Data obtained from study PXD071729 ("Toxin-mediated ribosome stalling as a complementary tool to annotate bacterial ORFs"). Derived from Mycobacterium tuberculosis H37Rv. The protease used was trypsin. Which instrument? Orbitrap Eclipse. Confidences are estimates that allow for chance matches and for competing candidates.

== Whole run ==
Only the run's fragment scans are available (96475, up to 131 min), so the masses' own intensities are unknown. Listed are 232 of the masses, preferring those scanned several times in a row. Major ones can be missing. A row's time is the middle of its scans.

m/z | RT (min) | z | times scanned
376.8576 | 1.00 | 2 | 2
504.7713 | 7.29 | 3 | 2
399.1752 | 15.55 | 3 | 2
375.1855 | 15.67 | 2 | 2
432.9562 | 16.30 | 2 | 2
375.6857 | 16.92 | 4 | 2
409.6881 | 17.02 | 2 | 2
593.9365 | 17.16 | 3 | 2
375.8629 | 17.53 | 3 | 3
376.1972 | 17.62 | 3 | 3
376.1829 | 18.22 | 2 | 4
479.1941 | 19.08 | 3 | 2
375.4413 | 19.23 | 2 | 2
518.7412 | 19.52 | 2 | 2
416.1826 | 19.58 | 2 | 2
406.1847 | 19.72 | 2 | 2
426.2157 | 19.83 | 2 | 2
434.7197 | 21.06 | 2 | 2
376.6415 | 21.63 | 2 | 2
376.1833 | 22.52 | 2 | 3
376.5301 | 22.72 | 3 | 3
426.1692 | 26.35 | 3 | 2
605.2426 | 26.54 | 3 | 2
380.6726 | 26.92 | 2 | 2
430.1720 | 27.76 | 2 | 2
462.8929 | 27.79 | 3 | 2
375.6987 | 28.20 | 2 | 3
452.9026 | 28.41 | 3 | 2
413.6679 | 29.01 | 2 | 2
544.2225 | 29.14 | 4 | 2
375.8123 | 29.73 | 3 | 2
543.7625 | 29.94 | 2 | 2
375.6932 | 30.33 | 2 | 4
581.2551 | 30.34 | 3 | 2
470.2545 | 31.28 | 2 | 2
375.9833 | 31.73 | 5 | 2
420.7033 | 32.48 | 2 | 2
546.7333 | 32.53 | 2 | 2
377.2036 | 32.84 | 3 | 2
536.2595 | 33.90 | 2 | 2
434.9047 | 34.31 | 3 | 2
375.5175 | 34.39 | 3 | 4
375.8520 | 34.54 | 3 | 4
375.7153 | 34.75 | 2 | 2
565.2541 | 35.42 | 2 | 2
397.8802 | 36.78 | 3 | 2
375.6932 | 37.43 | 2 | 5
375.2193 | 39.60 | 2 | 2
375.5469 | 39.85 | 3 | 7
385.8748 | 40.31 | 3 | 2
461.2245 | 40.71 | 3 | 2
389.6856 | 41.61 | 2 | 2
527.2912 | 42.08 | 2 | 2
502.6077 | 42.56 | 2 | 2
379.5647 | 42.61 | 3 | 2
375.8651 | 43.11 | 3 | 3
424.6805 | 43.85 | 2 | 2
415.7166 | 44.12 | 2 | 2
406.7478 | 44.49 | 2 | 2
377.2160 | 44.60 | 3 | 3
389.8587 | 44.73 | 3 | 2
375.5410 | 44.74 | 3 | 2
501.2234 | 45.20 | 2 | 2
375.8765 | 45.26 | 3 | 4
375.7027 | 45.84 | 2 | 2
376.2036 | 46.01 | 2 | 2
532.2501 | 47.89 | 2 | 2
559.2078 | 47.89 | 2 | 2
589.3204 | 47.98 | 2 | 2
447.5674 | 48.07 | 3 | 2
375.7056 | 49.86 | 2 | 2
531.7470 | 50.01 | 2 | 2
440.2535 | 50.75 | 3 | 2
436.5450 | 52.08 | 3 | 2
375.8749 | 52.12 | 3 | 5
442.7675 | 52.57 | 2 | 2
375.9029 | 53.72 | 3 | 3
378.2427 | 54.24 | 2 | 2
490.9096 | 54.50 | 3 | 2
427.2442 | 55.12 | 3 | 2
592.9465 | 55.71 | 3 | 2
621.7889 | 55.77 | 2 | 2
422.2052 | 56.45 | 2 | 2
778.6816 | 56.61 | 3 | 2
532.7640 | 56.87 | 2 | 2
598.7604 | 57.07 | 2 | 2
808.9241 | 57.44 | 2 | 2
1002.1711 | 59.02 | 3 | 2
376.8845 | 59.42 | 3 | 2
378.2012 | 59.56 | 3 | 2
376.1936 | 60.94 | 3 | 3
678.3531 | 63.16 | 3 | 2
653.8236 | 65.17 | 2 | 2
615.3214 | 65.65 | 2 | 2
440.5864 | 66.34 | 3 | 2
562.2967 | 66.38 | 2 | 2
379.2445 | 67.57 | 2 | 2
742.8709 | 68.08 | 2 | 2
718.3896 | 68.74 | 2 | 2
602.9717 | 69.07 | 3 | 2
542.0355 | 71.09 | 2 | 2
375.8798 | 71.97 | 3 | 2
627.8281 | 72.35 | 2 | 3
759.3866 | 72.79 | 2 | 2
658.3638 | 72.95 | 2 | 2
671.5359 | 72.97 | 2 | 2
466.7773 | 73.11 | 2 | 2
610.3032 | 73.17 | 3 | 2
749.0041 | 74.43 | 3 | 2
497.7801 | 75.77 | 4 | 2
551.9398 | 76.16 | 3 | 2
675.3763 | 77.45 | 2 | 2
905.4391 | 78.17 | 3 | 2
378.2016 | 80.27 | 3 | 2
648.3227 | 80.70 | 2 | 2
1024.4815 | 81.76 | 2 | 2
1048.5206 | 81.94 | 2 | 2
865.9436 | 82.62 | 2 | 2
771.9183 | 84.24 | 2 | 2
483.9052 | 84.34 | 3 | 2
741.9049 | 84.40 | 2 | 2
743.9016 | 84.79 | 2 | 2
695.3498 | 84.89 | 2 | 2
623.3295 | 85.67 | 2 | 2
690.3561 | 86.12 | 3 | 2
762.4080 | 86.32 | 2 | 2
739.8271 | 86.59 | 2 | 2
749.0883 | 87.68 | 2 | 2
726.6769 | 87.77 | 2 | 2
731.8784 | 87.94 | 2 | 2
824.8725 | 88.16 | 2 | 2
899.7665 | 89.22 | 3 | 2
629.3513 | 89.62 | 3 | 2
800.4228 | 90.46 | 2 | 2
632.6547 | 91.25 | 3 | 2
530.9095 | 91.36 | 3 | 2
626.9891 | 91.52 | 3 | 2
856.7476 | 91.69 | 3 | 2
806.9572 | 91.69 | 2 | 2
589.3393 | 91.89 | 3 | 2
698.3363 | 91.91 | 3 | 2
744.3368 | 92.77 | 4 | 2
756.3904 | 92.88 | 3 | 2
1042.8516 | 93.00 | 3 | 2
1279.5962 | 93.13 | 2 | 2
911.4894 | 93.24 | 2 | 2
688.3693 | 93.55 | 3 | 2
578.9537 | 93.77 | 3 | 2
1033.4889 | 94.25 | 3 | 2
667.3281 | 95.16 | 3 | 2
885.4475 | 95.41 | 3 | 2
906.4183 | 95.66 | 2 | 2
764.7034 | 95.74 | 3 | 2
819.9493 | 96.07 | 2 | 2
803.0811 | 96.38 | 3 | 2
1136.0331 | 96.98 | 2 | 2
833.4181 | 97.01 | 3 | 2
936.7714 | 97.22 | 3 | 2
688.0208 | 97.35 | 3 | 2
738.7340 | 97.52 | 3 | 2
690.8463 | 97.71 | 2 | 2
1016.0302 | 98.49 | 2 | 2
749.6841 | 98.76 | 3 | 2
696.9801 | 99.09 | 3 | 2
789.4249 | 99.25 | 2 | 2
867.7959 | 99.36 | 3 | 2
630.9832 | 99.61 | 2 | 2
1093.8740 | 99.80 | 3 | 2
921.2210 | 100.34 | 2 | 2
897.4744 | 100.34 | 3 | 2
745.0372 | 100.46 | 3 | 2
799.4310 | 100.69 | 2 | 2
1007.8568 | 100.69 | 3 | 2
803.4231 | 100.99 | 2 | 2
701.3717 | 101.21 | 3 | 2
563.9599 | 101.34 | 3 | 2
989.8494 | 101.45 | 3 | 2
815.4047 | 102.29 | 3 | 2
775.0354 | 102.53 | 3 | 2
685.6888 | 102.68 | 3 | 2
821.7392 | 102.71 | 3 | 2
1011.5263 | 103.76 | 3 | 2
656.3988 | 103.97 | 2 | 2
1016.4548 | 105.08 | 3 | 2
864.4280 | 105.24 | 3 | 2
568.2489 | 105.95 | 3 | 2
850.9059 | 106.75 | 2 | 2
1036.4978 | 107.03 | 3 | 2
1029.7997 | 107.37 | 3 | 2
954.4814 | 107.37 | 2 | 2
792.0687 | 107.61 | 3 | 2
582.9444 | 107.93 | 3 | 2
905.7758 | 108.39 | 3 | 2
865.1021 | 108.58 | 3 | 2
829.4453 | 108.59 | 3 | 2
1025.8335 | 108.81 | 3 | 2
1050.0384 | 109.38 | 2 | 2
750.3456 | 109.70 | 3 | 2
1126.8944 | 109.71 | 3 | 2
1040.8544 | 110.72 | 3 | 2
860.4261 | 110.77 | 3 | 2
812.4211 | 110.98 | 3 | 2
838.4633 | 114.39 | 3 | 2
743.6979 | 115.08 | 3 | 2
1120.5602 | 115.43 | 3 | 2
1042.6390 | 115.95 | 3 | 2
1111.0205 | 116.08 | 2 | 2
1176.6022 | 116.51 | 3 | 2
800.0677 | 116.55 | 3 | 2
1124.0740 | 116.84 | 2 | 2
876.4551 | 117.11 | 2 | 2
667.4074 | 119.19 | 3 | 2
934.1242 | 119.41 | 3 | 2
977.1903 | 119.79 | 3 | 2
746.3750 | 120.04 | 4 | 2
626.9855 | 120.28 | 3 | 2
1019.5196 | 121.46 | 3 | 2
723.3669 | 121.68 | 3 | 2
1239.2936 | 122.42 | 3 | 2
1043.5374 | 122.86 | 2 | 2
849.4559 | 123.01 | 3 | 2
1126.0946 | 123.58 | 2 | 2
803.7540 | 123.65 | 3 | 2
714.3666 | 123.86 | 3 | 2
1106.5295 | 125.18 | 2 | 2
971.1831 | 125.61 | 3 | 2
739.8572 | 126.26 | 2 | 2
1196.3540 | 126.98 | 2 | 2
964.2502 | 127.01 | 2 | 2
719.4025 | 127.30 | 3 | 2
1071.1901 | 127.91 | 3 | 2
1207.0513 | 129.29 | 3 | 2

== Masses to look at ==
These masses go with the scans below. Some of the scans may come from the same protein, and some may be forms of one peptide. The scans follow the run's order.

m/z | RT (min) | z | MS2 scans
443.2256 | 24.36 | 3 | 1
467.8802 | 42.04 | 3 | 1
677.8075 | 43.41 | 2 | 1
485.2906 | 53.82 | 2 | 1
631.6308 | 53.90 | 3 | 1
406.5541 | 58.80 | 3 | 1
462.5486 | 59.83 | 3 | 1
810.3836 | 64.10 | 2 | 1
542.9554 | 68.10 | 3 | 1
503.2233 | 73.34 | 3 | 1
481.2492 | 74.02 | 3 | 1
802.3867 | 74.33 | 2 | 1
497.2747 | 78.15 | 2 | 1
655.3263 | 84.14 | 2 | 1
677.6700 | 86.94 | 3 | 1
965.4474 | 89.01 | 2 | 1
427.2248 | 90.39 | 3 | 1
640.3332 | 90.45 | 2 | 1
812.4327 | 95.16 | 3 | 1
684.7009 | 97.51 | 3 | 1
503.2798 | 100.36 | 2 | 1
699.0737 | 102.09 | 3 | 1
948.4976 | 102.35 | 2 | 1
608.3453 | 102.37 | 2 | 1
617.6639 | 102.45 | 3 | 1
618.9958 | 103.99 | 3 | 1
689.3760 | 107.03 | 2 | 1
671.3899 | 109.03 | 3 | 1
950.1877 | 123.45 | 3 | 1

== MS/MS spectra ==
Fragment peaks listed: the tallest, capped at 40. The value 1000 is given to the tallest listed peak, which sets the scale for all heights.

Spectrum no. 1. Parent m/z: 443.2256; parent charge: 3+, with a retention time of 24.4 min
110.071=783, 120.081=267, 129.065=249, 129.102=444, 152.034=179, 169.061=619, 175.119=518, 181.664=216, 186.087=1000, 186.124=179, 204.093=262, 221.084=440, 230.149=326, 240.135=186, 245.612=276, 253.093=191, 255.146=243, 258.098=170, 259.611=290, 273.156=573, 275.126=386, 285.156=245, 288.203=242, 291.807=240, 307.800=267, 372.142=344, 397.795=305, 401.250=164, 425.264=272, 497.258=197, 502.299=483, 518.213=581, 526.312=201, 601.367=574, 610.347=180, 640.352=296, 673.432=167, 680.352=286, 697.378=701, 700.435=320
Suggested sequence: HHDQIGNTHLR
Match confidence: firm
Source protein: Glucose-6-phosphate isomerase (pgi, P9WN69)
Interpreted peaks: 175.119 [y1], 288.203 [y2], 425.264 [y3], 526.312 [y4], 640.352 [y5], 697.378 [y6], 275.126 [b2], 518.213 [b4], 259.611 [b4++], 255.146 [y4-NH3++], 680.352 [y6-NH3], 372.142 [b3-H2O], 285.156 [internal-IGN], 110.071 [imm H]

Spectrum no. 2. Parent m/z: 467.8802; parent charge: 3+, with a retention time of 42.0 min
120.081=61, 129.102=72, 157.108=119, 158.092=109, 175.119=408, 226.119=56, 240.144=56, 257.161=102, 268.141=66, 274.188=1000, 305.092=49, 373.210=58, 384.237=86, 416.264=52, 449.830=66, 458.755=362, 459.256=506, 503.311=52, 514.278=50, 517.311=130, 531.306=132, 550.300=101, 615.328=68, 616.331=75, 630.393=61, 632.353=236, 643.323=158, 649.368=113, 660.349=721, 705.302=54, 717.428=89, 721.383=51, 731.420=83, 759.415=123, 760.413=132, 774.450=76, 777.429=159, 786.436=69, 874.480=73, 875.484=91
Suggested sequence: DHLLAM[+15.9949]PEC[+57.0215]SGR
Match confidence: good
Source protein: Conserved protein (Rv2054, O86353)
Interpreted peaks: 175.119 [y1], 705.302 [y6], 550.300 [b5], 157.108 [y1-H2O], 158.092 [y1-NH3]
Another precursor seems to contribute: RQVFEVR (2+), giving 274.188 [y2], 384.237 [b3], 531.306 [b4], 649.368 [y5], 660.349 [b5], 759.415 [b6], 777.429 [y6]

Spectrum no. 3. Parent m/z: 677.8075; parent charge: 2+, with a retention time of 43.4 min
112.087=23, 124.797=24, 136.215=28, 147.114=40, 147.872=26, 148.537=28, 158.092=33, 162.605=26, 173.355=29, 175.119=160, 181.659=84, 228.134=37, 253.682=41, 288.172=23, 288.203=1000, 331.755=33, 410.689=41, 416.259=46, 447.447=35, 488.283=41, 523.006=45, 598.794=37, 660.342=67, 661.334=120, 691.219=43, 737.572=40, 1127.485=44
Suggested sequence: none found

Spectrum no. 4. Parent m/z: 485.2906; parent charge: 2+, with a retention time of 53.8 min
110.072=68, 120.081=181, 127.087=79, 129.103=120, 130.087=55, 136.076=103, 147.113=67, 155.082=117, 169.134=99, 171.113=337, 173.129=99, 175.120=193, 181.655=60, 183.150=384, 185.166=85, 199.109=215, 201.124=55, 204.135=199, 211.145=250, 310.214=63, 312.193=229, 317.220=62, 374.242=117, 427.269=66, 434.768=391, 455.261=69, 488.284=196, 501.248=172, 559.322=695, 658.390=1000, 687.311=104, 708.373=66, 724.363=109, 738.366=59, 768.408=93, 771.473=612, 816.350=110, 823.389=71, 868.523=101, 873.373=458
Suggested sequence: TPLVANGLGK
Match confidence: firm
Source protein: Probable macrolide-transport ATP-binding protein ABC transporter (Rv1473, O53164)
Interpreted peaks: 147.113 [y1], 204.135 [y2], 317.220 [y3], 374.242 [y4], 488.284 [y5], 559.322 [y6], 658.390 [y7], 771.473 [y8], 868.523 [y9], 434.768 [y9++], 199.109 [b2], 312.193 [b3], 129.103 [y1-H2O], 130.087 [y1-NH3], 171.113 [a2], 183.150 [internal-PL-CO], 211.145 [internal-PL], 310.214 [internal-PLV]

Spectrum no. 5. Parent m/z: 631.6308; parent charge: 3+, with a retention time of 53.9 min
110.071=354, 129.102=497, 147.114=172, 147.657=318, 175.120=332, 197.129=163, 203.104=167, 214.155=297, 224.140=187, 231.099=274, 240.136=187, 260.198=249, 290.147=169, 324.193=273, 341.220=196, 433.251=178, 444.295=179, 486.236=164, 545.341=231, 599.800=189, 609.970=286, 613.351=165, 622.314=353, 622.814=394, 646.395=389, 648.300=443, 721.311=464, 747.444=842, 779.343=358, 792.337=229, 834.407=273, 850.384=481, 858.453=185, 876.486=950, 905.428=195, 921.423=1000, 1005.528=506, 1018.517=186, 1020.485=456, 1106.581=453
Suggested sequence: RDQM[+15.9949]FAGVHINTSEDR isolated at M+1
Match confidence: fair
Source protein: Glucose-6-phosphate isomerase (pgi, P9WN69), if the peptide is right
Interpreted peaks: 175.120 [y1], 290.147 [y2], 721.311 [y6], 834.407 [y7], 486.236 [y8++], 599.800 [y11++], 921.423 [b8], 850.384 [b15-H2O++], 609.970 [prec-CH4SO+++], 110.071 [imm H]

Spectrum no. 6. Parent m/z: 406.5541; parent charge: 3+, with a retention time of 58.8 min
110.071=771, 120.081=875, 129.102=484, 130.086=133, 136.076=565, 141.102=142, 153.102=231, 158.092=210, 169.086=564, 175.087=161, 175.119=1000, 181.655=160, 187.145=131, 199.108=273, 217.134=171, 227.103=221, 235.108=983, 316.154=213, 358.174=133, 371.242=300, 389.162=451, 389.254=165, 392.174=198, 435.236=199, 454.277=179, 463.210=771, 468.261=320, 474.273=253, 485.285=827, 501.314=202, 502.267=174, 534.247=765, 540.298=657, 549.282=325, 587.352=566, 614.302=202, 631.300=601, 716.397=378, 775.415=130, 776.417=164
Suggested sequence: IKFPTPAAC[+57.0215]GR
Match confidence: firm
Source protein: Probable macrolide-transport ATP-binding protein ABC transporter (Rv1473, O53164)
Interpreted peaks: 175.119 [y1], 392.174 [y3], 463.210 [y4], 534.247 [y5], 631.300 [y6], 316.154 [y6++], 389.254 [b3], 587.352 [b5], 158.092 [y1-NH3], 371.242 [b3-H2O], 474.273 [internal-KFPT], 120.081 [imm F]

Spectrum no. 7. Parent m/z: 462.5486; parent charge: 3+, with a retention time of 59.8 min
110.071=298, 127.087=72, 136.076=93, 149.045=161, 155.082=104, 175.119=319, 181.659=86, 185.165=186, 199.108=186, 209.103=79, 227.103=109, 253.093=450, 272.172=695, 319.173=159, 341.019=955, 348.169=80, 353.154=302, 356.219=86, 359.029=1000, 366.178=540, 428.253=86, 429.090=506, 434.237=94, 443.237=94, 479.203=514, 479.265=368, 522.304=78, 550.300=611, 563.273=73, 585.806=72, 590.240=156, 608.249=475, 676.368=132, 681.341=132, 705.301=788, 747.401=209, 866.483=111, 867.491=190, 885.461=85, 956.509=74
Relative to scan 2, the neutral mass is about 15.99 Da lighter. Shared peaks include that scan's b5, y1 and y6.
Suggested sequence: DHLLAMPEC[+57.0215]SGR
Match confidence: firm
Source protein: Conserved protein (Rv2054, O86353)
Interpreted peaks: 175.119 [y1], 319.173 [y3], 479.203 [y4], 608.249 [y5], 705.301 [y6], 353.154 [y6++], 253.093 [b2], 366.178 [b3], 479.265 [b4], 550.300 [b5], 681.341 [b6], 590.240 [y5-H2O], 348.169 [b3-H2O], 522.304 [a5], 199.108 [internal-PE-CO], 227.103 [internal-PE], 110.071 [imm H]

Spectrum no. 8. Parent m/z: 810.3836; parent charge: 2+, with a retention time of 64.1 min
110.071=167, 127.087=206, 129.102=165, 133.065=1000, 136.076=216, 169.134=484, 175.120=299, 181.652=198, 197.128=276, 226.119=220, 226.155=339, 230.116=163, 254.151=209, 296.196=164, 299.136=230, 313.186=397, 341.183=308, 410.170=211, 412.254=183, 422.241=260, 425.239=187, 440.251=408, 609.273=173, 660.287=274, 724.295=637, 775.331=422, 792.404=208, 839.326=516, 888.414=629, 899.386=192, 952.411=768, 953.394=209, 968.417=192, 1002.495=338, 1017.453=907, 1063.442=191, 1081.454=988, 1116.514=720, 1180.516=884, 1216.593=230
Suggested sequence: VSGPVVELDGDEM[+15.9949]TR
Match confidence: firm
Source protein: Isocitrate dehydrogenase [NADP] 1 (icd-1, P9WKL1)
Interpreted peaks: 175.120 [y1], 724.295 [y6], 839.326 [y7], 952.411 [y8], 1081.454 [y9], 1180.516 [y10], 341.183 [b4], 440.251 [b5], 888.414 [y8-CH4SO], 1017.453 [y9-CH4SO], 1063.442 [y9-H2O], 1116.514 [y10-CH4SO], 226.119 [b3-H2O], 422.241 [b5-H2O], 313.186 [a4], 412.254 [a5], 254.151 [internal-GPV], 296.196 [internal-PVV], 425.239 [internal-PVVE]

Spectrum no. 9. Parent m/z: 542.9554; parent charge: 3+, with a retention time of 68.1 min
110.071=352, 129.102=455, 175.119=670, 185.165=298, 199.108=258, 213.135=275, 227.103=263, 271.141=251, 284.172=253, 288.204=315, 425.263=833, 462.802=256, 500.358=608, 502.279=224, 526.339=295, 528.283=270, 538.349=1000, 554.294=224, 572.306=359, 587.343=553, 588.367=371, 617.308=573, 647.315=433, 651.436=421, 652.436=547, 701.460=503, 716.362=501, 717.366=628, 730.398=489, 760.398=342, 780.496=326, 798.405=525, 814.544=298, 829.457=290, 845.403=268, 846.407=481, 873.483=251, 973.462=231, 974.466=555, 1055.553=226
Suggested sequence: GKLDGTPEVIDFAHK
Match confidence: good
Source protein: Isocitrate dehydrogenase [NADP] 1 (icd-1, P9WKL1)
Interpreted peaks: 284.172 [y2], 502.279 [y4], 617.308 [y5], 730.398 [y6], 829.457 [y7], 1055.553 [y9], 528.283 [y9++], 572.306 [b6], 798.405 [b8], 129.102 [y1-H2O], 199.108 [b4-NH3++], 554.294 [b6-H2O], 110.071 [imm H]
Another precursor seems to contribute: TRDLTEEQLIHLR (3+), giving 175.119 [y1], 288.204 [y2], 425.263 [y3], 538.349 [y4], 651.436 [y5], 716.362 [b6], 845.403 [b7], 973.462 [b8]

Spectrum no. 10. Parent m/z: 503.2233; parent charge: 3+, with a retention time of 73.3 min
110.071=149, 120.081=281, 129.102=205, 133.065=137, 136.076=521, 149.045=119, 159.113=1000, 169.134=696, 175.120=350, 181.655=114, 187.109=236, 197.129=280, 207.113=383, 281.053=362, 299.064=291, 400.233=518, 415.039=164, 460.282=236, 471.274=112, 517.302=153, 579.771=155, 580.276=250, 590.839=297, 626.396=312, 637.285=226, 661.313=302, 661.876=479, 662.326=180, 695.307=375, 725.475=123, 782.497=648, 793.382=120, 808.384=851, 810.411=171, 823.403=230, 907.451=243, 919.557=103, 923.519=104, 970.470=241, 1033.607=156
Suggested sequence: AYDGMFKDEFER
Match confidence: firm
Source protein: Isocitrate dehydrogenase [NADP] 1 (icd-1, P9WKL1)
Interpreted peaks: 175.120 [y1], 580.276 [y4], 695.307 [y5], 823.403 [y6], 970.470 [y7], 579.771 [y9++], 637.285 [y10++], 207.113 [a2], 120.081 [imm F], 136.076 [imm Y]
Another precursor seems to contribute: SVAAFGGHGVLIPQR (3+), giving 187.109 [b2], 400.233 [y3], 725.475 [y6], 782.497 [y7], 919.557 [y8]

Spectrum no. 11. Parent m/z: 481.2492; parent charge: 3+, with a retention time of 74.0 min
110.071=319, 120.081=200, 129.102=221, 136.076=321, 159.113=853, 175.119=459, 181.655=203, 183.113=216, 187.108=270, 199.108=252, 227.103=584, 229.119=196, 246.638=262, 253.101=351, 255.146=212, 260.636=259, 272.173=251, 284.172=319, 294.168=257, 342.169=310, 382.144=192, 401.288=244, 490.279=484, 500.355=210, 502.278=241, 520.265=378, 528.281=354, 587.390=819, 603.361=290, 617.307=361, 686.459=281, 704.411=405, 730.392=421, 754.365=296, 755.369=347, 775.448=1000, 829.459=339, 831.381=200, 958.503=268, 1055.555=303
Against scan 9, the neutral mass is about 185.12 Da lighter. The peaks in common include scan 9's y2, y4, y5, y6, y7, y9 and y9++.
Suggested sequence: LDGTPEVIDFAHK
Match confidence: firm
Source protein: Isocitrate dehydrogenase [NADP] 1 (icd-1, P9WKL1)
Interpreted peaks: 284.172 [y2], 502.278 [y4], 617.307 [y5], 730.392 [y6], 829.459 [y7], 958.503 [y8], 1055.555 [y9], 528.281 [y9++], 229.119 [b2], 129.102 [y1-H2O], 110.071 [imm H], 120.081 [imm F]
Another precursor seems to contribute: RHPEYAVSVLLR (3+), giving 175.119 [y1], 294.168 [b2], 401.288 [y3], 500.355 [y4], 520.265 [b4], 587.390 [y5], 686.459 [y6], 754.365 [b6]

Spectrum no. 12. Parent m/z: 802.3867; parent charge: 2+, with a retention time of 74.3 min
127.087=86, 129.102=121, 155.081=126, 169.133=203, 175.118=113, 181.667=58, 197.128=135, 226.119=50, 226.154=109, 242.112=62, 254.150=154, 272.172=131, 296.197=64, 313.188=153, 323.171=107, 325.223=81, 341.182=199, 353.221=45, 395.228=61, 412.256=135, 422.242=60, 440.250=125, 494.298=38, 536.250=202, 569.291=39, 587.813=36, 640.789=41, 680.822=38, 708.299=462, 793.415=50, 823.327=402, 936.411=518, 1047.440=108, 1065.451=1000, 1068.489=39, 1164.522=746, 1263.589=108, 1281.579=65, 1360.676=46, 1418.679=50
Against scan 8, the neutral mass is about 15.99 Da lighter. Shared peaks include scan 8's b4, b5 and y1. Moved by the same mass: that scan's y6 to 708.299, y7 to 823.327, y8 to 936.411, y9 to 1065.451, y10 to 1164.522.
Suggested sequence: VSGPVVELDGDEMTR
Match confidence: firm
Source protein: Isocitrate dehydrogenase [NADP] 1 (icd-1, P9WKL1)
Interpreted peaks: 175.118 [y1], 536.250 [y4], 708.299 [y6], 823.327 [y7], 936.411 [y8], 1065.451 [y9], 1164.522 [y10], 1263.589 [y11], 680.822 [y12++], 341.182 [b4], 440.250 [b5], 1047.440 [y9-H2O], 226.119 [b3-H2O], 323.171 [b4-H2O], 422.242 [b5-H2O], 313.188 [a4], 412.256 [a5], 127.087 [internal-GP-CO], 155.081 [internal-GP], 169.133 [internal-PV-CO], 197.128 [internal-PV], 242.112 [internal-SGP], 254.150 [internal-GPV], 296.197 [internal-PVV], 353.221 [internal-GPVV]

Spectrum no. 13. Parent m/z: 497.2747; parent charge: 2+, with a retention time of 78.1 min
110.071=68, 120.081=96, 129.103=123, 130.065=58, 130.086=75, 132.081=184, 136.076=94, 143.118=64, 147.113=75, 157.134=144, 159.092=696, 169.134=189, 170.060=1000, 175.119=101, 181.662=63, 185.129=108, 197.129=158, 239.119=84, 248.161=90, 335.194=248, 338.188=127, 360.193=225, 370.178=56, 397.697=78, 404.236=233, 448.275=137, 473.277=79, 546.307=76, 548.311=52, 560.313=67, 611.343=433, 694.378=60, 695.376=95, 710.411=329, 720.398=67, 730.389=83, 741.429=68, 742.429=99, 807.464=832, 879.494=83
Suggested sequence: WPVYLSTK
Match confidence: firm
Source protein: Isocitrate dehydrogenase [NADP] 1 (icd-1, P9WKL1)
Interpreted peaks: 147.113 [y1], 248.161 [y2], 335.194 [y3], 448.275 [y4], 611.343 [y5], 710.411 [y6], 807.464 [y7], 404.236 [y7++], 129.103 [y1-H2O], 130.086 [y1-NH3], 169.134 [internal-PV-CO], 197.129 [internal-PV], 360.193 [internal-PVY], 473.277 [internal-PVYL], 560.313 [internal-PVYLS], 136.076 [imm Y], 159.092 [imm W]

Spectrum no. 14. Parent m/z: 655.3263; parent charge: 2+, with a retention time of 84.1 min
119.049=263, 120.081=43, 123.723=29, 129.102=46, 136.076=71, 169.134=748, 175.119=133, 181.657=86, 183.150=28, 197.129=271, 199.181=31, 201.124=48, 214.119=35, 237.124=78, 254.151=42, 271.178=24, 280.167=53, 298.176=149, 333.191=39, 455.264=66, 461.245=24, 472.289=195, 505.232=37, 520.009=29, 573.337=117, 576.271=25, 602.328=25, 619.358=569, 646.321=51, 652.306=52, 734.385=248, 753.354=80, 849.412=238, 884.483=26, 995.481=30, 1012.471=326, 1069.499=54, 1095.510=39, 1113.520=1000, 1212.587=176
Suggested sequence: PVTYDDFPSLR
Match confidence: firm
Source protein: Probable enoyl-CoA hydratase EchA15 (Enoyl hydrase) (Unsaturated acyl-CoA hydratase) (Crotonase) (echA15, I6YA03)
Interpreted peaks: 175.119 [y1], 472.289 [y4], 619.358 [y5], 734.385 [y6], 849.412 [y7], 1012.471 [y8], 1113.520 [y9], 1212.587 [y10], 197.129 [b2], 298.176 [b3], 461.245 [b4], 576.271 [b5], 271.178 [y2-NH3], 455.264 [y4-NH3], 602.328 [y5-NH3], 1095.510 [y9-H2O], 280.167 [b3-H2O], 169.134 [a2], 646.321 [prec-H2O++], 201.124 [internal-VT], 120.081 [imm F], 136.076 [imm Y]

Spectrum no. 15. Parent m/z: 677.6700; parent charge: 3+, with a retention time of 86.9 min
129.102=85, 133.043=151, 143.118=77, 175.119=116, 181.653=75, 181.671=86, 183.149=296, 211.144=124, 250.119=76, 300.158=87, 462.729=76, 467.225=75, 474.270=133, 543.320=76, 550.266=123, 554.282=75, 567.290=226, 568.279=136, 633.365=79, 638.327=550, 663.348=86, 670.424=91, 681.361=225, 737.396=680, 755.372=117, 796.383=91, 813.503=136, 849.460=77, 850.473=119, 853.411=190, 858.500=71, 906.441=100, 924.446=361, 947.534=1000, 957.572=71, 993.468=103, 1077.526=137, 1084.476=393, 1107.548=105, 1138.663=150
Suggested sequence: HLSETLN[+0.9840]GAC[+57.0215]PIVASFGTR
Match confidence: firm
Source protein: Conserved protein (Rv2054, O86353)
Interpreted peaks: 175.119 [y1], 567.290 [y5], 638.327 [y6], 737.396 [y7], 850.473 [y8], 947.534 [y9], 474.270 [y9++], 1107.548 [y10], 554.282 [y10++], 467.225 [b4], 568.279 [b5], 681.361 [b6], 796.383 [b7], 853.411 [b8], 924.446 [b9], 462.729 [b9++], 1084.476 [b10], 550.266 [b5-H2O], 663.348 [b6-H2O], 906.441 [b9-H2O], 183.149 [internal-PI-CO], 211.144 [internal-PI], 133.043 [imm C(cam)]

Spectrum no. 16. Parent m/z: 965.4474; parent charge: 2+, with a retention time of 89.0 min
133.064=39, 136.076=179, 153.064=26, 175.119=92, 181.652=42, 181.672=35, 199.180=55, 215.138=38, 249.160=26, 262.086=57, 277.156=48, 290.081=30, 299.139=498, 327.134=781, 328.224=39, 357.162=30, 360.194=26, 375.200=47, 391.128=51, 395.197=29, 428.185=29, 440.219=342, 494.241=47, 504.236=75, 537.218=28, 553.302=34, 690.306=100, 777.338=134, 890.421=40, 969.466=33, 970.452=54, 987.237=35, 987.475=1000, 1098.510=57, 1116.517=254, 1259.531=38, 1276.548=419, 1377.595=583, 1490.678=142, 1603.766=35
Suggested sequence: YYLLTC[+57.0215]EPLSGEEAER
Match confidence: firm
Source protein: Probable enoyl-CoA hydratase EchA15 (Enoyl hydrase) (Unsaturated acyl-CoA hydratase) (Crotonase) (echA15, I6YA03)
Interpreted peaks: 175.119 [y1], 375.200 [y3], 690.306 [y6], 777.338 [y7], 890.421 [y8], 987.475 [y9], 494.241 [y9++], 1116.517 [y10], 1276.548 [y11], 1377.595 [y12], 1490.678 [y13], 1603.766 [y14], 327.134 [b2], 440.219 [b3], 553.302 [b4], 969.466 [y9-H2O], 970.452 [y9-NH3], 1098.510 [y10-H2O], 1259.531 [y11-NH3], 299.139 [a2], 215.138 [internal-LT], 249.160 [internal-YL-CO], 262.086 [internal-TC[+57.0215]], 277.156 [internal-YL], 290.081 [internal-C[+57.0215]E], 328.224 [internal-LLT], 391.128 [internal-TC[+57.0215]E], 136.076 [imm Y]

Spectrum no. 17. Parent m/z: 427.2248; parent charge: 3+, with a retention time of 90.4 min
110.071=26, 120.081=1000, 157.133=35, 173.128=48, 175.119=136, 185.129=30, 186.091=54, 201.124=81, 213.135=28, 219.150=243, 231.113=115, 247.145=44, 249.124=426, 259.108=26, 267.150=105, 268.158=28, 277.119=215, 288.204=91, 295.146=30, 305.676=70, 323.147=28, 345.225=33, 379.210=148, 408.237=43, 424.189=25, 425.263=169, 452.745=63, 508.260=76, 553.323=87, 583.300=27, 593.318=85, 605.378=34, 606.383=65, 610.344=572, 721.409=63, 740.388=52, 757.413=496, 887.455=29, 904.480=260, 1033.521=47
Suggested sequence: VFEFFGQHLR
Match confidence: firm
Source protein: Conserved protein (Rv2054, O86353)
Interpreted peaks: 175.119 [y1], 288.204 [y2], 425.263 [y3], 213.135 [y3++], 553.323 [y4], 610.344 [y5], 305.676 [y5++], 757.413 [y6], 379.210 [y6++], 904.480 [y7], 452.745 [y7++], 1033.521 [y8], 247.145 [b2], 408.237 [y3-NH3], 593.318 [y5-NH3], 740.388 [y6-NH3], 887.455 [y7-NH3], 508.260 [y8-H2O++], 219.150 [a2], 249.124 [internal-FE-CO], 259.108 [internal-FE-H2O], 267.150 [internal-FF-CO], 277.119 [internal-FE], 295.146 [internal-FF], 323.147 [internal-GQH], 424.189 [internal-FEF], 110.071 [imm H], 120.081 [imm F]

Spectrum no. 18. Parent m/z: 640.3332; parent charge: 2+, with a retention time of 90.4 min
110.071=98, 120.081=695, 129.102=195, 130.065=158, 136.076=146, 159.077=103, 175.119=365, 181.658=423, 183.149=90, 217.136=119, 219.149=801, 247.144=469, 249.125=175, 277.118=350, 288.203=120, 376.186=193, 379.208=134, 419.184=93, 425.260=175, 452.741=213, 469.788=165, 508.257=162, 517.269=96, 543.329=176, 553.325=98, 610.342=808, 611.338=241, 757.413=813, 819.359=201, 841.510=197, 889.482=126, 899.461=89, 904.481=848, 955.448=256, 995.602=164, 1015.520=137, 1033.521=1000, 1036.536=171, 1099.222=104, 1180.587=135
The same neutral mass as scan 17, in a different charge state and at about the same time. The peaks in common include scan 17's y3, y4, y5, y6, y6++, y7, y7++ and y8.
Suggested sequence: VFEFFGQHLR
Match confidence: firm
Source protein: Conserved protein (Rv2054, O86353)
Interpreted peaks: 175.119 [y1], 288.203 [y2], 425.260 [y3], 553.325 [y4], 610.342 [y5], 757.413 [y6], 379.208 [y6++], 904.481 [y7], 452.741 [y7++], 1033.521 [y8], 517.269 [y8++], 1180.587 [y9], 247.144 [b2], 376.186 [b3], 1015.520 [y8-H2O], 508.257 [y8-H2O++], 219.149 [a2], 249.125 [internal-FE-CO], 277.118 [internal-FE], 110.071 [imm H], 120.081 [imm F]

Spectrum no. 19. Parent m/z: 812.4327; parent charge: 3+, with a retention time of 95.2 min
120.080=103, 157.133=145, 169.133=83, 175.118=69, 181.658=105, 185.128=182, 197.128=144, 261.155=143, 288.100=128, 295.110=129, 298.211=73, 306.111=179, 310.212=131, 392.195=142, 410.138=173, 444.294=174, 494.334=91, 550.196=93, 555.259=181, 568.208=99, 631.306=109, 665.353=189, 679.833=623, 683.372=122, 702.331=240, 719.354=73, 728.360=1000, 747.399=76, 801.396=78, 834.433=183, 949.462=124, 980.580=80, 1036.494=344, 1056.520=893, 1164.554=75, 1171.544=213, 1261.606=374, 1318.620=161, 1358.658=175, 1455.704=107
Suggested sequence: ALLPVITGAGSPPPQSDSSTDGLVR
Match confidence: firm
Source protein: Glucose-6-phosphate isomerase (pgi, P9WN69)
Interpreted peaks: 175.118 [y1], 444.294 [y4], 747.399 [y7], 834.433 [y8], 949.462 [y9], 1036.494 [y10], 1164.554 [y11], 1261.606 [y12], 631.306 [y12++], 1358.658 [y13], 679.833 [y13++], 1455.704 [y14], 728.360 [y14++], 185.128 [b2], 298.211 [b3], 494.334 [b5], 980.580 [b11], 719.354 [y14-H2O++], 157.133 [a2], 169.133 [internal-PV-CO], 197.128 [internal-PV], 310.212 [internal-LPV]
Another precursor seems to contribute: GTM[+15.9949]FDPSAVFYMNK (2+), giving 261.155 [y2], 306.111 [b3], 392.195 [y3], 555.259 [y4], 568.208 [b5], 702.331 [y5], 801.396 [y6], 1056.520 [y9], 1171.544 [y10], 1318.620 [y11]

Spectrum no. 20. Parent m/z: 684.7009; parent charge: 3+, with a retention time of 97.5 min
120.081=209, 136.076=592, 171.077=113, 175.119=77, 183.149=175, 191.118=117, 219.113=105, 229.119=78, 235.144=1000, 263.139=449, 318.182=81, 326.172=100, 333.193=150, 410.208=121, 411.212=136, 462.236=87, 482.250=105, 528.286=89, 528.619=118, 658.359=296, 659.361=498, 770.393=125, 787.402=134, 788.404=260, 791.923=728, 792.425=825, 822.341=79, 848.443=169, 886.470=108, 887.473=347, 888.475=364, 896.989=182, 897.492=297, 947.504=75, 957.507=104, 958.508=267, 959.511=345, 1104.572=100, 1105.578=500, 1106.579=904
Suggested sequence: TSAPIPDITATPAWDALRR
Match confidence: tentative
Source protein: Glucose-6-phosphate isomerase (pgi, P9WN69), if the peptide is right
Interpreted peaks: 175.119 [y1], 887.473 [y7], 791.923 [y14++], 896.989 [y16++], 888.475 [y16-NH3++], 171.077 [b2-H2O], 792.425 [y14++ isotope], 897.492 [y16++ isotope]

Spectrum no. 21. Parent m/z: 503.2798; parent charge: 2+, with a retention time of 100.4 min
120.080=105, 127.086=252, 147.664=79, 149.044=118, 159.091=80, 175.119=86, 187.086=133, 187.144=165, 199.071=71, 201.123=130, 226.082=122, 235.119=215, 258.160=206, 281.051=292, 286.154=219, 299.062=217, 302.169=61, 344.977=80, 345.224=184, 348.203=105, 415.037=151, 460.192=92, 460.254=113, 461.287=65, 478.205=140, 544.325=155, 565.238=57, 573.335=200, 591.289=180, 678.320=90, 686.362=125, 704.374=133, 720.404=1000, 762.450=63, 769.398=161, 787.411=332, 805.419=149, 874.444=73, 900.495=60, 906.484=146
Suggested sequence: VWFLDAVR
Match confidence: firm
Source protein: Probable macrolide-transport ATP-binding protein ABC transporter (Rv1473, O53164)
Interpreted peaks: 175.119 [y1], 345.224 [y3], 460.254 [y4], 573.335 [y5], 720.404 [y6], 906.484 [y7], 286.154 [b2], 258.160 [a2], 120.080 [imm F], 159.091 [imm W]

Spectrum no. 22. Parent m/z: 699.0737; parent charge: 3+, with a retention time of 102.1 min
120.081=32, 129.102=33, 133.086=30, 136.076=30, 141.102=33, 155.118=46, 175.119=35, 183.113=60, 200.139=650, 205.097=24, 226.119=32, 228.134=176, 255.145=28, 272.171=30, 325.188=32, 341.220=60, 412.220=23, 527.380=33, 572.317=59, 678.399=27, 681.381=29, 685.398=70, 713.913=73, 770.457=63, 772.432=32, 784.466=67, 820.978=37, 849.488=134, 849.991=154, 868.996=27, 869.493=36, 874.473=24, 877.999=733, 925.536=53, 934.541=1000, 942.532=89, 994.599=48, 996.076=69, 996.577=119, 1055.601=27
Suggested sequence: NILGGTIFREPIVISNVPR
Match confidence: firm
Source protein: Isocitrate dehydrogenase [NADP] 1 (icd-1, P9WKL1)
Interpreted peaks: 175.119 [y1], 272.171 [y2], 572.317 [y5], 685.398 [y6], 784.466 [y7], 994.599 [y9], 713.913 [y12++], 770.457 [y13++], 820.978 [y14++], 849.488 [y15++], 877.999 [y16++], 934.541 [y17++], 228.134 [b2], 341.220 [b3], 255.145 [y2-NH3], 868.996 [y16-H2O++], 869.493 [y16-NH3++], 925.536 [y17-H2O++], 200.139 [a2], 120.081 [imm F], 849.991 [y15++ isotope]

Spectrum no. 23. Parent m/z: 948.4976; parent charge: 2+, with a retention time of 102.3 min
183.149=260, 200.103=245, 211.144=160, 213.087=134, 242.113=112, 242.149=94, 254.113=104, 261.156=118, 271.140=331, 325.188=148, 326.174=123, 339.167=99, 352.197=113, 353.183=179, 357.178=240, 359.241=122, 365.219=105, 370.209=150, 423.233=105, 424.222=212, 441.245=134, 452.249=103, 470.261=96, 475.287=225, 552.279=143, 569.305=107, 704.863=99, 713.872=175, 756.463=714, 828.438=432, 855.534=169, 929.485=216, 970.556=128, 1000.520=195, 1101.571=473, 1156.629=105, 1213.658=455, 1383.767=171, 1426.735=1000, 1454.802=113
Suggested sequence: TSAPIPDITATPAWDALR
Match confidence: good
Source protein: Glucose-6-phosphate isomerase (pgi, P9WN69)
Interpreted peaks: 359.241 [y3], 828.438 [y7], 929.485 [y8], 1000.520 [y9], 1101.571 [y10], 1426.735 [y13], 713.872 [y13++], 357.178 [b4], 470.261 [b5], 704.863 [y13-H2O++], 242.113 [b3-H2O], 339.167 [b4-H2O], 452.249 [b5-H2O], 183.149 [internal-PI-CO], 211.144 [internal-PI], 213.087 [internal-PD], 326.174 [internal-IPD]
Another precursor seems to contribute: QAAVAAGIGWDVPALTINK (2+), giving 200.103 [b2], 261.156 [y2], 271.140 [b3], 370.209 [b4], 441.245 [b5], 475.287 [y4], 569.305 [b7], 756.463 [y7], 855.534 [y8], 970.556 [y9], 1213.658 [y11], 1383.767 [y13], 1454.802 [y14]

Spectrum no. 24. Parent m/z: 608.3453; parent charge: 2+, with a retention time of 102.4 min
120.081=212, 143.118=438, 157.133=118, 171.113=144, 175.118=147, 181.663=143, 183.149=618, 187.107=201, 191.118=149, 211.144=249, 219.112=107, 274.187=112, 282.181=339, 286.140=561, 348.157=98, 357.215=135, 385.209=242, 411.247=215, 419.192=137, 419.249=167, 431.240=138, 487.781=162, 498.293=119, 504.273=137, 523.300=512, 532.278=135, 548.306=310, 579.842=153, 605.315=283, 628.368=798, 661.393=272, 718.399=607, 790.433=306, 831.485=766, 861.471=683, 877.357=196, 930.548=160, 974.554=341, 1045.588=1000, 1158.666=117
Suggested sequence: GLDVLLTDLEK
Match confidence: firm
Source protein: Probable macrolide-transport ATP-binding protein ABC transporter (Rv1473, O53164)
Interpreted peaks: 504.273 [y4], 605.315 [y5], 718.399 [y6], 831.485 [y7], 930.548 [y8], 1045.588 [y9], 523.300 [y9++], 1158.666 [y10], 579.842 [y10++], 171.113 [b2], 286.140 [b3], 385.209 [b4], 498.293 [b5], 143.118 [a2], 357.215 [a4]
Another precursor seems to contribute: FAEALDDDLSVPIALAEIHHVR (4+), giving 175.118 [y1], 219.112 [b2], 274.187 [y2], 348.157 [b3], 411.247 [y3], 419.192 [b4], 532.278 [b5], 548.306 [y4], 661.393 [y5], 790.433 [y6], 861.471 [y7], 877.357 [b8], 974.554 [y8]

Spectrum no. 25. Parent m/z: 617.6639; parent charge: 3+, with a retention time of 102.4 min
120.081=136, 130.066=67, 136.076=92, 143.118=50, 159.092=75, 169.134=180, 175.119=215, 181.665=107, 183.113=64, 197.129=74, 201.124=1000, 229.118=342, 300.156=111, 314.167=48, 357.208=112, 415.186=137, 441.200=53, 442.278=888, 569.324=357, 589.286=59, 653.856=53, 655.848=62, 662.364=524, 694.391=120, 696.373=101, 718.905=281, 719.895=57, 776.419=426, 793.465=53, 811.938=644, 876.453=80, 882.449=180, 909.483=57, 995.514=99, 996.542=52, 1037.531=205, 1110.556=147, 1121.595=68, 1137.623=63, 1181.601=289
Suggested sequence: DLADIWPVIDRDPAVR
Match confidence: firm
Source protein: Probable enoyl-CoA hydratase EchA15 (Enoyl hydrase) (Unsaturated acyl-CoA hydratase) (Crotonase) (echA15, I6YA03)
Interpreted peaks: 175.119 [y1], 442.278 [y4], 357.208 [y6++], 569.324 [y10++], 662.364 [y11++], 718.905 [y12++], 776.419 [y13++], 811.938 [y14++], 229.118 [b2], 300.156 [b3], 415.186 [b4], 653.856 [y11-NH3++], 201.124 [a2], 169.134 [internal-PV-CO], 197.129 [internal-PV], 696.373 [internal-PVIDRD], 159.092 [imm W]

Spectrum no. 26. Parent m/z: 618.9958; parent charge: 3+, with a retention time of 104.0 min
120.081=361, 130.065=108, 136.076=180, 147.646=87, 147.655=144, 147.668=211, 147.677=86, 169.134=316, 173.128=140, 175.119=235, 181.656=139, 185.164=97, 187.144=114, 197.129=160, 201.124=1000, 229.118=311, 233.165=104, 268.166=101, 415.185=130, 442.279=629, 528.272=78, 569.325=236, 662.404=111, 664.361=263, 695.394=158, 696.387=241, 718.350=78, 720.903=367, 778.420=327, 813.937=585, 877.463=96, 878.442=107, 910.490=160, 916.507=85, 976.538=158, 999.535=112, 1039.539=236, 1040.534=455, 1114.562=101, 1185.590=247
Suggested sequence: DLADIW[+3.9949]PVIDRDPAVR
Match confidence: tentative
Source protein: Probable enoyl-CoA hydratase EchA15 (Enoyl hydrase) (Unsaturated acyl-CoA hydratase) (Crotonase) (echA15, I6YA03), if the peptide is right
Interpreted peaks: 175.119 [y1], 442.279 [y4], 569.325 [y10++], 664.361 [y11++], 720.903 [y12++], 778.420 [y13++], 813.937 [y14++], 229.118 [b2], 415.185 [b4], 528.272 [b5], 718.350 [b6], 695.394 [y6-H2O], 696.387 [y6-NH3], 201.124 [a2], 169.134 [internal-PV-CO], 197.129 [internal-PV], 268.166 [internal-PAV]

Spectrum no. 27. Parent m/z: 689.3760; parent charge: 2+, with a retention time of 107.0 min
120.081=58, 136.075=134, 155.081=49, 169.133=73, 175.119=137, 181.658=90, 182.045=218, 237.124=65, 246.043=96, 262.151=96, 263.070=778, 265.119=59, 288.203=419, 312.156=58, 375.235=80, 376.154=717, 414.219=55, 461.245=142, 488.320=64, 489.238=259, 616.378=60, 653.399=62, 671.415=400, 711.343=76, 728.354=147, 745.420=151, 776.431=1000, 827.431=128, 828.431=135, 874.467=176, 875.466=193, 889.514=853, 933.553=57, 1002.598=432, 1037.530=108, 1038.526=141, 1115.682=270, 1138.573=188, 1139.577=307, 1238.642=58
Suggested sequence: DM[+15.9949]LILPYLDIR
Match confidence: firm
Source protein: Isocitrate dehydrogenase [NADP] 1 (icd-1, P9WKL1)
Interpreted peaks: 175.119 [y1], 288.203 [y2], 776.431 [y6], 889.514 [y7], 1002.598 [y8], 1115.682 [y9], 263.070 [b2], 376.154 [b3], 489.238 [b4], 312.156 [b3-CH4SO], 461.245 [a4], 136.075 [imm Y]

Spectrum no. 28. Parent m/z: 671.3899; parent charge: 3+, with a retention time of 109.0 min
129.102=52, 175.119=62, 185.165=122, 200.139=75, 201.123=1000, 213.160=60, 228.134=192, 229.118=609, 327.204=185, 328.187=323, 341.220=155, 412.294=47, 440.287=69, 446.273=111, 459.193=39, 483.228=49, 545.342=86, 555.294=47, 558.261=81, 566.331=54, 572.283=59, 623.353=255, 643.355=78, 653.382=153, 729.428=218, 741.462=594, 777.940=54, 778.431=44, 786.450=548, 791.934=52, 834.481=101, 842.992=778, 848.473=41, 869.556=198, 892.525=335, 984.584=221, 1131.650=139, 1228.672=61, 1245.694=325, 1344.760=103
Suggested sequence: DLVLNLVNFDKPVVSAIR
Match confidence: firm
Source protein: Probable enoyl-CoA hydratase EchA15 (Enoyl hydrase) (Unsaturated acyl-CoA hydratase) (Crotonase) (echA15, I6YA03)
Interpreted peaks: 175.119 [y1], 446.273 [y4], 545.342 [y5], 741.462 [y7], 869.556 [y8], 984.584 [y9], 1131.650 [y10], 566.331 [y10++], 1245.694 [y11], 623.353 [y11++], 1344.760 [y12], 729.428 [y13++], 786.450 [y14++], 842.992 [y15++], 892.525 [y16++], 229.118 [b2], 328.187 [b3], 1228.672 [y11-NH3], 777.940 [y14-NH3++], 834.481 [y15-NH3++], 201.123 [a2], 185.165 [internal-LV-CO], 200.139 [internal-LN-CO], 213.160 [internal-LV], 228.134 [internal-LN], 327.204 [internal-VLN], 341.220 [internal-LNL], 440.287 [internal-LVLN]

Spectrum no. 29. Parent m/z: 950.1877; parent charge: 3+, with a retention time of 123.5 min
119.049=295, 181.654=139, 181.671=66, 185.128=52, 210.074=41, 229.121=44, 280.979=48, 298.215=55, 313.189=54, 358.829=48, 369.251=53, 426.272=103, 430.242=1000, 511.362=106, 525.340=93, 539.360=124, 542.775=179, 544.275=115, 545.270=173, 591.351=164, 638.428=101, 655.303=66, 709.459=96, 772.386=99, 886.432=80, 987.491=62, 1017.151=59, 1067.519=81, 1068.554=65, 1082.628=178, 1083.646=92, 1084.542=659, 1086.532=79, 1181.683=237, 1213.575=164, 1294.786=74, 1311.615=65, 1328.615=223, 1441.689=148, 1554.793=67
Suggested sequence: LALAGLVASTANVLLLDEPTNNLDPASR
Match confidence: firm
Source protein: Probable macrolide-transport ATP-binding protein ABC transporter (Rv1473, O53164)
Interpreted peaks: 430.242 [y4], 545.270 [y5], 772.386 [y7], 886.432 [y8], 987.491 [y9], 1084.542 [y10], 542.775 [y10++], 1213.575 [y11], 1328.615 [y12], 1441.689 [y13], 1554.793 [y14], 185.128 [b2], 298.215 [b3], 369.251 [b4], 426.272 [b5], 539.360 [b6], 638.428 [b7], 709.459 [b8], 1082.628 [b12], 1181.683 [b13], 1294.786 [b14], 1067.519 [y10-NH3], 511.362 [a6], 229.121 [internal-LD], 313.189 [internal-ALAG], 655.303 [internal-PTNNLD]

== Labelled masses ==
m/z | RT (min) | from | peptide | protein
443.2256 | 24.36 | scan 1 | HHDQIGNTHLR | pgi
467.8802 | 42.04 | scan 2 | DHLLAM[+15.9949]PEC[+57.0215]SGR | Conserved protein (O86353)
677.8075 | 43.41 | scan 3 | unassigned | -
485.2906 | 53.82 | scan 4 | TPLVANGLGK | Probable macrolide-transport ATP-binding protein ABC transporter (O53164)
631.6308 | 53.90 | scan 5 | RDQM[+15.9949]FAGVHINTSEDR isolated at M+1 (uncertain) | pgi, if the peptide is right
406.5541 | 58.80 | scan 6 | IKFPTPAAC[+57.0215]GR | Probable macrolide-transport ATP-binding protein ABC transporter (O53164)
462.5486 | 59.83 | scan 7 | DHLLAMPEC[+57.0215]SGR | Conserved protein (O86353)
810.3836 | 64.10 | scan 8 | VSGPVVELDGDEM[+15.9949]TR | icd-1
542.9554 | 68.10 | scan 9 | GKLDGTPEVIDFAHK | icd-1
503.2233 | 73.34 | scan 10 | AYDGMFKDEFER | icd-1
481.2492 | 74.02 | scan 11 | LDGTPEVIDFAHK | icd-1
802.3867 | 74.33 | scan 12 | VSGPVVELDGDEMTR | icd-1
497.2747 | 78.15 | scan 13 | WPVYLSTK | icd-1
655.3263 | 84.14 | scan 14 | PVTYDDFPSLR | echA15
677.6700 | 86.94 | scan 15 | HLSETLN[+0.9840]GAC[+57.0215]PIVASFGTR | Conserved protein (O86353)
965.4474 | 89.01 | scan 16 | YYLLTC[+57.0215]EPLSGEEAER | echA15
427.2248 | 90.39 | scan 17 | VFEFFGQHLR | Conserved protein (O86353)
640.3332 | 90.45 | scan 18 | VFEFFGQHLR | Conserved protein (O86353)
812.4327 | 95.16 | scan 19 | ALLPVITGAGSPPPQSDSSTDGLVR | pgi
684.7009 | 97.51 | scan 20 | TSAPIPDITATPAWDALRR (uncertain) | pgi, if the peptide is right
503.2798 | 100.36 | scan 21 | VWFLDAVR | Probable macrolide-transport ATP-binding protein ABC transporter (O53164)
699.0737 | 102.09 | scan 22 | NILGGTIFREPIVISNVPR | icd-1
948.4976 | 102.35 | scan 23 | TSAPIPDITATPAWDALR | pgi
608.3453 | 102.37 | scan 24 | GLDVLLTDLEK | Probable macrolide-transport ATP-binding protein ABC transporter (O53164)
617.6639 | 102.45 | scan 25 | DLADIWPVIDRDPAVR | echA15
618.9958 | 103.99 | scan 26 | DLADIW[+3.9949]PVIDRDPAVR (only a guess) | echA15, if the peptide is right
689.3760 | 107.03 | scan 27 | DM[+15.9949]LILPYLDIR | icd-1
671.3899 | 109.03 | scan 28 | DLVLNLVNFDKPVVSAIR | echA15
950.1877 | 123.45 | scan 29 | LALAGLVASTANVLLLDEPTNNLDPASR | Probable macrolide-transport ATP-binding protein ABC transporter (O53164)

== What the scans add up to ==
- Scans 1, 19 and 23: 3 peptides of Glucose-6-phosphate isomerase (pgi, P9WN69). These scans cover residues 2-19, 21-31 and 519-543 of its 553 residues. Scans 5 and 20 may belong here too.
- Scans 2, 7, 15, 17 and 18: 3 peptides of Conserved protein (Rv2054, O86353). These scans cover residues 94-105, 140-158 and 221-230 of its 237 residues.
- Scans 4, 6, 21, 24 and 29: 5 peptides of Probable macrolide-transport ATP-binding protein ABC transporter (Rv1473, O53164). These scans cover residues 91-101, 235-242, 323-343 and 461-488 of its 542 residues.
- Scans 8, 9, 10, 11, 12, 13, 22 and 27: 7 peptides of Isocitrate dehydrogenase [NADP] 1 (icd-1, P9WKL1). These scans cover residues 9-23, 31-41, 104-122, 208-215, 221-232 and 347-361 of its 409 residues.
- Scans 14, 16, 25 and 28: 4 peptides of Probable enoyl-CoA hydratase EchA15 (Enoyl hydrase) (Unsaturated acyl-CoA hydratase) (Crotonase) (echA15, I6YA03). These scans cover residues 2-12, 44-59, 98-115 and 170-185 of its 276 residues. Scan 26 may belong here too.